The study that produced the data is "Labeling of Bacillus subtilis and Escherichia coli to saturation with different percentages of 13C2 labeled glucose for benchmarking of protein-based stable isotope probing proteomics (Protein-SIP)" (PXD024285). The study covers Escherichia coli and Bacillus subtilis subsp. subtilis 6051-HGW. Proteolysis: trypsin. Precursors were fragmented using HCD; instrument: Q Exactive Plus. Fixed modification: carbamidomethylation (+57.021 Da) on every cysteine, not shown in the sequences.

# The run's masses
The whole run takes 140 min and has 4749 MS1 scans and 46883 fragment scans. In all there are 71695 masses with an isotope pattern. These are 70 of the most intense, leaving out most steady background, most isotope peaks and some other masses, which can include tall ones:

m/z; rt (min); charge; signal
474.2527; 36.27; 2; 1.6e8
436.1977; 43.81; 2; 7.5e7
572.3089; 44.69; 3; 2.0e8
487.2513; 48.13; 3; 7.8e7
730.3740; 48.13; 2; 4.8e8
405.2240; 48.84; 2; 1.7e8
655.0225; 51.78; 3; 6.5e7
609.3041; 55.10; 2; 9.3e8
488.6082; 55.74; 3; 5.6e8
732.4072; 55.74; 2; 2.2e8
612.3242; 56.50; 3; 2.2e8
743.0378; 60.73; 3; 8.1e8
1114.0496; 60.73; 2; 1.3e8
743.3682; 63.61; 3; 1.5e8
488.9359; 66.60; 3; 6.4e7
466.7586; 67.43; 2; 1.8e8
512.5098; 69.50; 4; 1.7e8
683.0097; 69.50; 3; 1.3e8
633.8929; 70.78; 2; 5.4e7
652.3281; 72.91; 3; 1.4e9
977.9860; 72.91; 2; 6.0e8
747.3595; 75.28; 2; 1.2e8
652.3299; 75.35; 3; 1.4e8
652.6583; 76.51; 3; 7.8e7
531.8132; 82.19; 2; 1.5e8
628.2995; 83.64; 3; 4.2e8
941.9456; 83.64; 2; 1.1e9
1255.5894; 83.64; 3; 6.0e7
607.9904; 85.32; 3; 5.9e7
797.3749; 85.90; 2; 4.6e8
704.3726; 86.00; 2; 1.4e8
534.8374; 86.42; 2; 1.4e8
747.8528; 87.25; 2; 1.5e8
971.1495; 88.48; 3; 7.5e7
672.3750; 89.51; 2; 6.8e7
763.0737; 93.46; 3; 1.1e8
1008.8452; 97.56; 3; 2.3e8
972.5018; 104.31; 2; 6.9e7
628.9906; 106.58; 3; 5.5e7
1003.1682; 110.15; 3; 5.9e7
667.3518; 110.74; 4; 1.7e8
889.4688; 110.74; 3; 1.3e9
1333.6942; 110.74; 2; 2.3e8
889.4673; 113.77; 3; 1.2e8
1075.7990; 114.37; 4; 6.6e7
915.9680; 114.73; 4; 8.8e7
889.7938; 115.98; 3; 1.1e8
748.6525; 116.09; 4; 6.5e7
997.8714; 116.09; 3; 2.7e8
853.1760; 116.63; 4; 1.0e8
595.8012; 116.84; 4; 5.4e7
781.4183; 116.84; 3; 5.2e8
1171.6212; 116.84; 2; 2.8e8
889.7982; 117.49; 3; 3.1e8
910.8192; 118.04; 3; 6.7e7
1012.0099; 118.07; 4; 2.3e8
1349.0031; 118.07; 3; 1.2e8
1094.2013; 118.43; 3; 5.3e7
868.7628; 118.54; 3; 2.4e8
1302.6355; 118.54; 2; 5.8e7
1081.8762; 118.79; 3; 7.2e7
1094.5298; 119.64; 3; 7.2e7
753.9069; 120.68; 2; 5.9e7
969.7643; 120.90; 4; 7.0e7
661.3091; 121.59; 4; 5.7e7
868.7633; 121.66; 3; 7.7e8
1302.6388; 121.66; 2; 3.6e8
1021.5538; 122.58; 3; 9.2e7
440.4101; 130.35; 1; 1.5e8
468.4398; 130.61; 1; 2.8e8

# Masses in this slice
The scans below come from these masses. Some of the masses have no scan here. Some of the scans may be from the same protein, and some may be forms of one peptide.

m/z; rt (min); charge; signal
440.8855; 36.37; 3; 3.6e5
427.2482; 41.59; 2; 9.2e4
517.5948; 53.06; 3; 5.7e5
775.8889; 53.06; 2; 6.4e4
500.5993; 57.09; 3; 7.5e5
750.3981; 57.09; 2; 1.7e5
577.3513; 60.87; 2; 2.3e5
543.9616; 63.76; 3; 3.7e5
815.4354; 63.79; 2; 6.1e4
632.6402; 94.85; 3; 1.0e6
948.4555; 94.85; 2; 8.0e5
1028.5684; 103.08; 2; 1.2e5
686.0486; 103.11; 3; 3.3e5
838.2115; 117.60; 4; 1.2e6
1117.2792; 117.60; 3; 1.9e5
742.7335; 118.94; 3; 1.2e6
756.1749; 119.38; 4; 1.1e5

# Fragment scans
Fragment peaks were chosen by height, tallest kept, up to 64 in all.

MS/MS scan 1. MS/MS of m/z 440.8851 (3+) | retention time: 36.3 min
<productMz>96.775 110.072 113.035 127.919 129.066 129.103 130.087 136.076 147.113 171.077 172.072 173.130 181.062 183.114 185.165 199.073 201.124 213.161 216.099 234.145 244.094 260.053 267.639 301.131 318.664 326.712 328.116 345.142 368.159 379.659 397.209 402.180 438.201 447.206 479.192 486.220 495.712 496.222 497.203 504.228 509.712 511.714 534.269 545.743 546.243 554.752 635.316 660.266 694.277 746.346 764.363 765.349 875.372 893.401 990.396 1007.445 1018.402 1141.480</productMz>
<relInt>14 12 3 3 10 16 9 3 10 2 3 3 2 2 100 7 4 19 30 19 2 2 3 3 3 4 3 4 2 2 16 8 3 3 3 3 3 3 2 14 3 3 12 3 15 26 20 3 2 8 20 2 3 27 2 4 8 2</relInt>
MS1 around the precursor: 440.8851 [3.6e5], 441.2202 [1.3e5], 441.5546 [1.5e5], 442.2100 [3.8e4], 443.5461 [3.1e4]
Interpreted peaks: imm. H (110.07), y1-H2O (129.10), y1-NH3 (130.09), imm. Y (136.08), y1 (147.11), internal VT-CO (173.13), internal VT-H2O (183.11), a2 (185.17), internal VT (201.12), b2 (213.16), internal TN (216.10), y2 (234.15), internal NE (244.09), y4^2+ (267.64), internal HY (301.13), internal TNE (345.14), internal ETH (368.16), y3 (397.21), internal THY (402.18), y7-H2O^2+ (438.20), y7^2+ (447.21), y8-NH3^2+ (495.71), internal EETH (497.20), y8^2+ (504.23), y4 (534.27), y9-H2O^2+ (545.74), y9-NH3^2+ (546.24), y9^2+ (554.75), y5 (635.32), y6-H2O (746.35), y6 (764.36), y7 (893.40), y8 (1007.45)
Proposed sequence: LVTNEETHYSK (confident, 99%)
Protein: Ferredoxin--NADP reductase 2 (yumC, O05268)

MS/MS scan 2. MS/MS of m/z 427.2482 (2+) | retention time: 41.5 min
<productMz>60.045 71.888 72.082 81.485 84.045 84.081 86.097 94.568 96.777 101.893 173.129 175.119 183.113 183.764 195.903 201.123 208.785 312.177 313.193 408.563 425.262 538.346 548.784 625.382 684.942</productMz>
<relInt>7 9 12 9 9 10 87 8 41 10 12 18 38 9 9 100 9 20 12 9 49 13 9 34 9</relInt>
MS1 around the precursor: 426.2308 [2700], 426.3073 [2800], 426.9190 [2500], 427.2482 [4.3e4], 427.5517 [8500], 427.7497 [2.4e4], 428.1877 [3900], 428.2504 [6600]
Interpreted peaks: imm. S (60.05), imm. V (72.08), imm. E-H2O (84.05), imm. L/I (86.10), y1 (175.12), a2 (201.12), y2 (312.18), y5^2+ (313.19), y3 (425.26), y4 (538.35), y5 (625.38)
Proposed sequence: EVSIIHR (confident, 99%)
Protein: Ferredoxin--NADP reductase 2 (yumC, O05268)

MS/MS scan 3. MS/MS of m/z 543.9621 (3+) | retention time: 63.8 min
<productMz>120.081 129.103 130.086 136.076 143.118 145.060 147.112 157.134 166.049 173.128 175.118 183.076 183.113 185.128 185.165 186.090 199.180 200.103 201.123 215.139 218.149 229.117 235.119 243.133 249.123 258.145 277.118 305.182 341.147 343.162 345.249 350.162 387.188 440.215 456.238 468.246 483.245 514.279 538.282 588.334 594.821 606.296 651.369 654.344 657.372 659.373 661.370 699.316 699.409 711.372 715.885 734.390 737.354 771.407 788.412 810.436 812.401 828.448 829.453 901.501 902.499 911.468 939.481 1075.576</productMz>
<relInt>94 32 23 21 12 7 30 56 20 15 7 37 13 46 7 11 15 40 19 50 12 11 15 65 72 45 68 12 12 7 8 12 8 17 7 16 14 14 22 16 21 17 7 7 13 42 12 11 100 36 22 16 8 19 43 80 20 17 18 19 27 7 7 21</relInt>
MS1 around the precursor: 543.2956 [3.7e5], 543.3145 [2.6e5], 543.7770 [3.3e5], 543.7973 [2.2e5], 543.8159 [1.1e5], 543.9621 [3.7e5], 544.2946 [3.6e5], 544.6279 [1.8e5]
Interpreted peaks: y1-H2O (129.10), y1-NH3 (130.09), y1 (147.11), b2-NH3 (183.08), b2 (200.10), y2-NH3 (201.12), y2 (218.15), y9^2+ (538.28), y10^2+ (594.82), y5 (606.30), y11^2+ (651.37), y12^2+ (715.89), y6 (734.39), y13-NH3^2+ (771.41), y7-H2O (829.45), y9 (1075.58)
Proposed sequence: AQELINNLKEQMAK (fairly confident, 90%)
Protein: Ferredoxin--NADP reductase 2 (yumC, O05268)
Probable co-eluting peptide: FEVGSVYTGK, charge 2, m/z 543.78; its peaks: b2 (277.12), y3 (305.18), y4 (468.25), y6 (654.34), y7 (711.37), y8 (810.44), y9 (939.48)

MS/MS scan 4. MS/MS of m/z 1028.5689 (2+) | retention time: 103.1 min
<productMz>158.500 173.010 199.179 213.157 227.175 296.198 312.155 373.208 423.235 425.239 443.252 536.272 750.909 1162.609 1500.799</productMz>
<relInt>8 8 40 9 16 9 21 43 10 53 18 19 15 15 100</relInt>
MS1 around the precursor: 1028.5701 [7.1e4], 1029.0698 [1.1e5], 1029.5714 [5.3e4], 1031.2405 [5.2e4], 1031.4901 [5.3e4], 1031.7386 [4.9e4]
Interpreted peaks: a2 (199.18), b2 (227.18), y3 (373.21), b4-H2O (425.24), b4 (443.25), y4 (536.27), y14^2+ (750.91), y11 (1162.61), y14 (1500.80)
Proposed sequence: IIESLPQLGGQLSALYPEK (fairly confident, 90%)
Protein: Ferredoxin--NADP reductase 2 (yumC, O05268)

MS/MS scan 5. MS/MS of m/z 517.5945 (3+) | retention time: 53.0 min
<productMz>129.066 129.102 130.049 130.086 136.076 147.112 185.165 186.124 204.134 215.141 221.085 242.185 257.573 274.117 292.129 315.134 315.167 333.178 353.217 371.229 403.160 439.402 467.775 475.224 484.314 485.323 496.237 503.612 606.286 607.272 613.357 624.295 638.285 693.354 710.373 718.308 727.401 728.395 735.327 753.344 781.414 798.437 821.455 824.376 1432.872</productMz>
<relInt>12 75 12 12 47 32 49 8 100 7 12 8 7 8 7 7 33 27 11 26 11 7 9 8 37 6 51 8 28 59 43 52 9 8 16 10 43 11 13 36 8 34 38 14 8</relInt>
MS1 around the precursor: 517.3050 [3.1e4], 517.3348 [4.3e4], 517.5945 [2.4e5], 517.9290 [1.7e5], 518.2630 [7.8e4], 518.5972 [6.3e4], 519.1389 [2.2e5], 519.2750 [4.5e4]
Interpreted peaks: y1-H2O (129.10), y1-NH3 (130.09), imm. Y (136.08), y1 (147.11), y2-H2O (186.12), y2 (204.13), b2 (242.19), internal QY (292.13), y3-H2O (315.17), y3 (333.18), b3-H2O (353.22), b3 (371.23), b4 (484.31), y4 (496.24), y5-H2O (606.29), y5-NH3 (607.27), b5 (613.36), y5 (624.30), b6-NH3 (710.37), b6 (727.40), y6-H2O (735.33), y6 (753.34), b7-NH3 (781.41), b7 (798.44), y7 (824.38)
Proposed sequence: KLELENAEQYEGK (confident, 99%)
Protein: Ferredoxin--NADP reductase 2 (yumC, O05268)

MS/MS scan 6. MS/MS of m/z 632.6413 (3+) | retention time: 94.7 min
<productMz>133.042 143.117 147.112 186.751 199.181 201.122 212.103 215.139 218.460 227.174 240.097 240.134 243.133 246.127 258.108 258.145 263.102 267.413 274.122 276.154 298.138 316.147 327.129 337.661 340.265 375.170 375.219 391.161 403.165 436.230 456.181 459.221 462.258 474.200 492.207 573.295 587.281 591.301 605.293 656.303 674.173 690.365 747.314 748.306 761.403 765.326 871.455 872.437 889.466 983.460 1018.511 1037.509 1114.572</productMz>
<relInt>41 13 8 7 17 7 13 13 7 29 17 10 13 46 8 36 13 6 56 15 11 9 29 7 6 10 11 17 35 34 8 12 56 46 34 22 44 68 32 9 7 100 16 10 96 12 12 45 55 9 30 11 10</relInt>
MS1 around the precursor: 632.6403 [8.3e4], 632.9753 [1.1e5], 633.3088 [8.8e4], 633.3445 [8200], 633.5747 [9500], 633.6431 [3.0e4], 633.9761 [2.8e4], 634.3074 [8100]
Interpreted peaks: imm. C(cam) (133.04), y1 (147.11), internal TI (215.14), internal EQ-H2O (240.10), internal LE (243.13), internal IC-CO (246.13), internal EQ (258.11), y2-H2O (258.15), b2 (263.10), internal IC (274.12), y2 (276.15), internal VES-H2O (298.14), internal VES (316.15), internal TIC (375.17), y3 (375.22), b3 (391.16), internal CLE (403.17), y8-H2O^2+ (436.23), y4 (462.26), b4-H2O (474.20), b4 (492.21), y5-H2O (573.30), b5-H2O (587.28), y5 (591.30), b5 (605.29), y6 (690.37), b6-H2O (747.31), b6-NH3 (748.31), y7 (761.40), b6 (765.33), y8-H2O (871.46), y8-NH3 (872.44), y8 (889.47), y9 (1018.51), y10-NH3 (1114.57)
Proposed sequence: FDQTICLEQAVESVEK (confident, 99%)
Protein: Ferredoxin--NADP reductase 2 (yumC, O05268)

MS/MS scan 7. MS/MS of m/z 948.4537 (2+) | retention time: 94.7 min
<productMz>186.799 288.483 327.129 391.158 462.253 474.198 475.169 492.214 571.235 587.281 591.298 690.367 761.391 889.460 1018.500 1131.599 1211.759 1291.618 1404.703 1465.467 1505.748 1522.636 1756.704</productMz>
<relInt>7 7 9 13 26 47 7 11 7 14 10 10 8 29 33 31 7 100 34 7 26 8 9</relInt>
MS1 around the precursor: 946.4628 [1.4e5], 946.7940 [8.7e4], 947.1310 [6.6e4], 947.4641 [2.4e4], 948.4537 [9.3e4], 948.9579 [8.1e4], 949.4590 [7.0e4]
The same neutral mass as scan 6, at another charge and at about the same time. The peaks in common include scan 6's b3, b4, y4, y5, y6, y7, y8 and y9.
Interpreted peaks: b3 (391.16), y4 (462.25), b4-H2O (474.20), b4 (492.21), b5-H2O (587.28), y5 (591.30), y6 (690.37), y7 (761.39), y8 (889.46), y9 (1018.50), y10 (1131.60), y11 (1291.62), y12 (1404.70), y13 (1505.75)
Proposed sequence: FDQTICLEQAVESVEK (confident, 99%)
Protein: Ferredoxin--NADP reductase 2 (yumC, O05268)

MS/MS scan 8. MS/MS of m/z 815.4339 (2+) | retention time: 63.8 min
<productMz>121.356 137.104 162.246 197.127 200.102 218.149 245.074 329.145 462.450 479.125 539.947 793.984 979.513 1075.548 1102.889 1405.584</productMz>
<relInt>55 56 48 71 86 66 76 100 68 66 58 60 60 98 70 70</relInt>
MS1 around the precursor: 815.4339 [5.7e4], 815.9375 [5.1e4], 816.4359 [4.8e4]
Interpreted peaks: b2 (200.10), y2 (218.15), b3 (329.15), y9 (1075.55)
Proposed sequence: AQELINNLKEQMAK (fairly confident, 90%)
Protein: Ferredoxin--NADP reductase 2 (yumC, O05268)

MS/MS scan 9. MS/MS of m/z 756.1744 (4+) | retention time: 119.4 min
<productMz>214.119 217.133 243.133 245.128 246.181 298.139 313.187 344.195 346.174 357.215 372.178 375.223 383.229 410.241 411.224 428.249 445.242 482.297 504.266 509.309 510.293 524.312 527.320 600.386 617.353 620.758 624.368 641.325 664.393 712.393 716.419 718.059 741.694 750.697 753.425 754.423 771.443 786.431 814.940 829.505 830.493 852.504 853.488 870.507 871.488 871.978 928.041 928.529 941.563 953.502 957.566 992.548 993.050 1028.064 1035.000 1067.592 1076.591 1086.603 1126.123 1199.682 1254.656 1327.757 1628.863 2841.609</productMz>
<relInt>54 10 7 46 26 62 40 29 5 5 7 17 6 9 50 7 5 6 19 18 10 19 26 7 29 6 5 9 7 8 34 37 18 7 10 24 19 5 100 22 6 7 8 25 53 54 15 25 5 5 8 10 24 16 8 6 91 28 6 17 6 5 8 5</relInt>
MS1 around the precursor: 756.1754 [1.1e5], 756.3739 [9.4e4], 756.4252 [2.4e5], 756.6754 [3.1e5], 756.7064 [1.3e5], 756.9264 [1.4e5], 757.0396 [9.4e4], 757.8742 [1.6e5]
Interpreted peaks: b2 (214.12), internal PF-CO (217.13), internal EL (243.13), internal PF (245.13), y2 (246.18), internal PAE (298.14), b3 (313.19), internal PFV (344.20), internal TPF (346.17), y3-H2O (357.22), internal LEE (372.18), y3 (375.22), internal PAEL (411.22), internal NVLT (428.25), internal TPFV (445.24), y4 (504.27), b5-H2O (509.31), b5-NH3 (510.29), internal PAELI (524.31), b5 (527.32), y5 (617.35), b6 (624.37), internal PFVPAE (641.33), y11^2+ (664.39), y6 (716.42), y19^3+ (718.06), b7-H2O (753.43), b7-NH3 (754.42), b7 (771.44), y13^2+ (786.43), y14^2+ (814.94), y7 (829.51), b8-H2O (852.50), b8-NH3 (853.49), b8 (870.51), y15^2+ (871.49), y8 (957.57), y17^2+ (992.55), y18^2+ (1028.06), y19-H2O^2+ (1067.59), y19^2+ (1076.59), y9 (1086.60), y20^2+ (1126.12), y10 (1199.68), y14 (1628.86)
Proposed sequence: VNVLTPFVPAELIGEDKIEQLVLEEVK (confident, 99%)
Protein: Ferredoxin--NADP reductase 2 (yumC, O05268)

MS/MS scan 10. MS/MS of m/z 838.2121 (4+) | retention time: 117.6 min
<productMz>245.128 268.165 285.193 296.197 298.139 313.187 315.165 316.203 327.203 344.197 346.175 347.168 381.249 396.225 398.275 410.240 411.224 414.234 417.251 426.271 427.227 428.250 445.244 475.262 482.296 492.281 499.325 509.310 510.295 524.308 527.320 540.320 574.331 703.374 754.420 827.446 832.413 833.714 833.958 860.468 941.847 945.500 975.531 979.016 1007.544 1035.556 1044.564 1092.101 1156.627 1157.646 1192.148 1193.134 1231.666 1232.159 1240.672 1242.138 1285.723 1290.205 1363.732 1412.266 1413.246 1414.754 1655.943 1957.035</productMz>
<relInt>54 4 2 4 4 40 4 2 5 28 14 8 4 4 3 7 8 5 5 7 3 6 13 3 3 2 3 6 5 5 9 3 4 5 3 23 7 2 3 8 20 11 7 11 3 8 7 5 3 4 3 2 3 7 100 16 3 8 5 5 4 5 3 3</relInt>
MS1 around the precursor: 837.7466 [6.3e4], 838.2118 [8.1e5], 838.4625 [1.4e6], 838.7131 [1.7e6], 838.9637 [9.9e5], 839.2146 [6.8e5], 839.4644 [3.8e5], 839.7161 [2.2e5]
Compared with scan 9, this peptide measures about 328.15 Da heavier. The peaks in common include scan 9's b3 and b5. Moved by the same mass: that scan's y2 to 574.33 (y5 here), y3 to 703.37 (y6 here), y4 to 832.41 (y7 here), y5 to 945.50 (y8 here), y6 to 1044.56 (y9 here).
Interpreted peaks: internal PF (245.13), internal VPA (268.17), a3 (285.19), internal PAE (298.14), b3 (313.19), internal NVL (327.20), internal PFV (344.20), internal TPF (346.18), y3 (347.17), a4 (398.28), internal PAEL (411.22), internal EVKG (414.23), b4 (426.27), internal NVLT (428.25), internal TPFV (445.24), y4 (475.26), a5 (499.33), b5-H2O (509.31), b5-NH3 (510.30), internal PAELI (524.31), b5 (527.32), y5 (574.33), y6 (703.37), b7-NH3 (754.42), y22^3+ (827.45), y7 (832.41), precursor-H2O^4+ (833.71), precursor-NH3^4+ (833.96), y23^3+ (860.47), y25^3+ (941.85), y8 (945.50), y26^3+ (975.53), y17^2+ (979.02), y18^2+ (1035.56), y9 (1044.56), y19^2+ (1092.10), y20^2+ (1156.63), y10 (1157.65), y21^2+ (1192.15), y22-H2O^2+ (1231.67), y22-NH3^2+ (1232.16), y22^2+ (1240.67), y11 (1285.72), y23^2+ (1290.21), y24^2+ (1363.73), y25^2+ (1412.27), y12 (1414.75), y14 (1655.94), y17 (1957.04)
Proposed sequence: VNVLTPFVPAELIGEDKIEQLVLEEVKGDR (confident, 99%)
Protein: Ferredoxin--NADP reductase 2 (yumC, O05268)

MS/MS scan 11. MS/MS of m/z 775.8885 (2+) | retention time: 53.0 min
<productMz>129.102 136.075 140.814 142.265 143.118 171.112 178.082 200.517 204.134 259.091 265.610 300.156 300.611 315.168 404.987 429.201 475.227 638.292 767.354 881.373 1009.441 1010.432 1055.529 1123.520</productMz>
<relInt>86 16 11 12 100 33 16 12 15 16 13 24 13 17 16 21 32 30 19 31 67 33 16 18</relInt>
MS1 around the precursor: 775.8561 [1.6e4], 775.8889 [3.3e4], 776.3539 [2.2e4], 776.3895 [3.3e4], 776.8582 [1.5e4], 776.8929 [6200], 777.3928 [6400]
Interpreted peaks: y1-H2O (129.10), imm. Y (136.08), y2 (204.13), y3-H2O (315.17), b9 (1055.53)
Proposed sequence: KLELENAEQYEGK (tentative, 60%); something unlisted (tentative, 40%)
Protein: Ferredoxin--NADP reductase 2 (yumC, O05268), if the peptide is right
Probable co-eluting peptide: AVEELQNEYGQDR, charge 2, m/z 775.86; its peaks: b2 (171.11), b3 (300.16), b4 (429.20), y4 (475.23), y5 (638.29), y7 (881.37)

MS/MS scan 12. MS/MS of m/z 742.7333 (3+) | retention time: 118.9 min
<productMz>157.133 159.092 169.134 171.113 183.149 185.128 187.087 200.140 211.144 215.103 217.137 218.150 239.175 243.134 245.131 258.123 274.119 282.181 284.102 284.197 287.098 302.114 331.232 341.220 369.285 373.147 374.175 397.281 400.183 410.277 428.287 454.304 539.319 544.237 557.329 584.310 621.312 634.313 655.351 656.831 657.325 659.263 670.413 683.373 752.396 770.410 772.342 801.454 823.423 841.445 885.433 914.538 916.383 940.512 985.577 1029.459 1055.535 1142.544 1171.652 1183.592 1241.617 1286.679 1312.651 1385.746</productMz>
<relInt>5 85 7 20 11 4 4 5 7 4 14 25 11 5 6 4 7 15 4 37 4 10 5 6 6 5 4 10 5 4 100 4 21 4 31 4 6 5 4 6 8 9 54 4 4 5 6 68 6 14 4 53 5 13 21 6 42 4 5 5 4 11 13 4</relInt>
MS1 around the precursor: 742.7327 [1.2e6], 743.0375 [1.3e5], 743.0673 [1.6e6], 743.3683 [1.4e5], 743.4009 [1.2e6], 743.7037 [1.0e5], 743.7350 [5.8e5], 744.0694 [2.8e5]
Interpreted peaks: internal AI-CO (157.13), imm. W (159.09), b2 (171.11), internal PI-CO (183.15), internal AI (185.13), y2-H2O (200.14), internal PI (211.14), internal VD (215.10), internal LM-CO (217.14), y2 (218.15), internal LE (243.13), internal LM (245.13), internal WA (258.12), internal DW-CO (274.12), internal PIA (282.18), b3 (284.20), internal GGGD (287.10), internal DW (302.11), y3 (331.23), internal ILGG (341.22), a4 (369.29), internal MLE (374.18), b4 (397.28), y4-H2O (410.28), y4 (428.29), b5 (454.30), y5-H2O (539.32), y5 (557.33), y6 (670.41), b8 (683.37), b9-H2O (752.40), b9 (770.41), y7 (801.45), b10-H2O (823.42), b10 (841.45), y8 (914.54), b11 (940.51), y9 (985.58), b12 (1055.54), y10 (1171.65), b13 (1241.62), y11 (1286.68), b14 (1312.65), y12 (1385.75)
Proposed sequence: VAILGGGDSAVDWALMLEPIAK (confident, 99%)
Protein: Ferredoxin--NADP reductase 2 (yumC, O05268)

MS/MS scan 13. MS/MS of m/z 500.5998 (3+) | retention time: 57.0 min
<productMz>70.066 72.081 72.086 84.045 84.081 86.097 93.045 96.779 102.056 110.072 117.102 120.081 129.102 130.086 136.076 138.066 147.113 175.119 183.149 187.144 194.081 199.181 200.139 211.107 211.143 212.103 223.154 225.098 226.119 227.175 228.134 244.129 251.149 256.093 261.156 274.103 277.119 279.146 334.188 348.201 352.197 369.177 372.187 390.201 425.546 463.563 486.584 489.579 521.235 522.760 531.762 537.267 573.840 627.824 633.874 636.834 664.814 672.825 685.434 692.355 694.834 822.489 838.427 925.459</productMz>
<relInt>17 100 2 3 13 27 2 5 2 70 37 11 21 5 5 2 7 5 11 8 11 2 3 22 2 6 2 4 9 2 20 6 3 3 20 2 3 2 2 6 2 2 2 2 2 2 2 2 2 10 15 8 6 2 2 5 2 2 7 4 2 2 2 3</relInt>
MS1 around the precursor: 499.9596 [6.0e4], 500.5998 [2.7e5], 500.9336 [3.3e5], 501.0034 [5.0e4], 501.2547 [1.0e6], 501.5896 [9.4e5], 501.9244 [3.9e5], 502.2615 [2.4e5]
Interpreted peaks: imm. P (70.07), imm. V (72.08), imm. E-H2O (84.05), imm. K-NH3 (84.08), imm. L/I (86.10), imm. E (102.06), imm. H (110.07), imm. F (120.08), y1-H2O (129.10), y1-NH3 (130.09), y1 (147.11), internal PL-CO (183.15), a2 (200.14), b2-NH3 (211.11), internal PL (211.14), internal LH-CO (223.15), internal HS (225.10), internal QP (226.12), b2 (228.13), y2-NH3 (244.13), internal LH (251.15), y2 (261.16), internal FE (277.12), internal PLH (348.20), y3-H2O (372.19), y3 (390.20), y9-H2O^2+ (522.76), y9^2+ (531.76), y4 (537.27), y11-H2O^2+ (627.82), y11^2+ (636.83), y12-NH3^2+ (692.36), y7 (838.43), y8 (925.46)
Proposed sequence: VQPLHSTSLFENK (confident, 99%)
Protein: Ferredoxin--NADP reductase 2 (yumC, O05268)

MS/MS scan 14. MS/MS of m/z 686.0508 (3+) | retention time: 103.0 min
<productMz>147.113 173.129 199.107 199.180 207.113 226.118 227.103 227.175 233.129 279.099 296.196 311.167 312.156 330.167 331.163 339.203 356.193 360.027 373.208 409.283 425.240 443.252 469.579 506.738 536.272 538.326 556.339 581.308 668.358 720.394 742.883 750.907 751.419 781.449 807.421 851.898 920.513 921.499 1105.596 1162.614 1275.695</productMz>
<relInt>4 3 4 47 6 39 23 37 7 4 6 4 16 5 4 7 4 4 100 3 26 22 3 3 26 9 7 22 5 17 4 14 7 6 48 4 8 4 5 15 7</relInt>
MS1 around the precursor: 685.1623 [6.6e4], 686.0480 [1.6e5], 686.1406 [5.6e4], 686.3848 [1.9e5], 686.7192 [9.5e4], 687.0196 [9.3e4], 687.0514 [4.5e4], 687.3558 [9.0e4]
Same neutral mass as scan 4, in a different charge state and at about the same time. Recurring here: scan 4's b2, b4, y3, y4, y11 and y14^2+.
Interpreted peaks: y1 (147.11), internal PE-CO (199.11), a2 (199.18), internal PQ (226.12), internal PE (227.10), b2 (227.18), internal IES-H2O (312.16), internal IES (330.17), internal LPQ (339.20), internal QLGG (356.19), y3 (373.21), b4-H2O (425.24), b4 (443.25), y4 (536.27), b5-H2O (538.33), b5 (556.34), internal PQLGGQ (581.31), y6 (720.39), y14^2+ (750.91), b7 (781.45), y7 (807.42), y8 (920.51), y10 (1105.60), y11 (1162.61), y12 (1275.70)
Proposed sequence: IIESLPQLGGQLSALYPEK (confident, 99%)
Protein: Ferredoxin--NADP reductase 2 (yumC, O05268)

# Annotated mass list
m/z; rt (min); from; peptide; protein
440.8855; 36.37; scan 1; LVTNEETHYSK; yumC
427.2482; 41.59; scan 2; EVSIIHR; yumC
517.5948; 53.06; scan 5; KLELENAEQYEGK; yumC
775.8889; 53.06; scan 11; KLELENAEQYEGK (uncertain); yumC, if the peptide is right
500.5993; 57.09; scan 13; VQPLHSTSLFENK; yumC
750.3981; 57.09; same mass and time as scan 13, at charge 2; VQPLHSTSLFENK; yumC
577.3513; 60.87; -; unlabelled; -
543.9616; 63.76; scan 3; AQELINNLKEQMAK; yumC
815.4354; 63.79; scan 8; AQELINNLKEQMAK; yumC
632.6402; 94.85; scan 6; FDQTICLEQAVESVEK; yumC
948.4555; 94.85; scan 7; FDQTICLEQAVESVEK; yumC
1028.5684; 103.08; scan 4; IIESLPQLGGQLSALYPEK; yumC
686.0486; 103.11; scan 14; IIESLPQLGGQLSALYPEK; yumC
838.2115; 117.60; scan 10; VNVLTPFVPAELIGEDKIEQLVLEEVKGDR; yumC
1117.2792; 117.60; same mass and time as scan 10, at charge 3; VNVLTPFVPAELIGEDKIEQLVLEEVKGDR; yumC
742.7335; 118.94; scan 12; VAILGGGDSAVDWALMLEPIAK; yumC
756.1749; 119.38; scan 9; VNVLTPFVPAELIGEDKIEQLVLEEVK; yumC

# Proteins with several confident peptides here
- Scans 1, 2, 3, 4, 5, 6, 7, 8, 9, 10, 12, 13 and 14: 10 peptides of Ferredoxin--NADP reductase 2 (yumC, O05268). These scans cover residues 35-53, 66-95, 103-113, 128-140, 157-185, 204-233 and 320-332 of its 332 residues. Scan 11 may belong here too.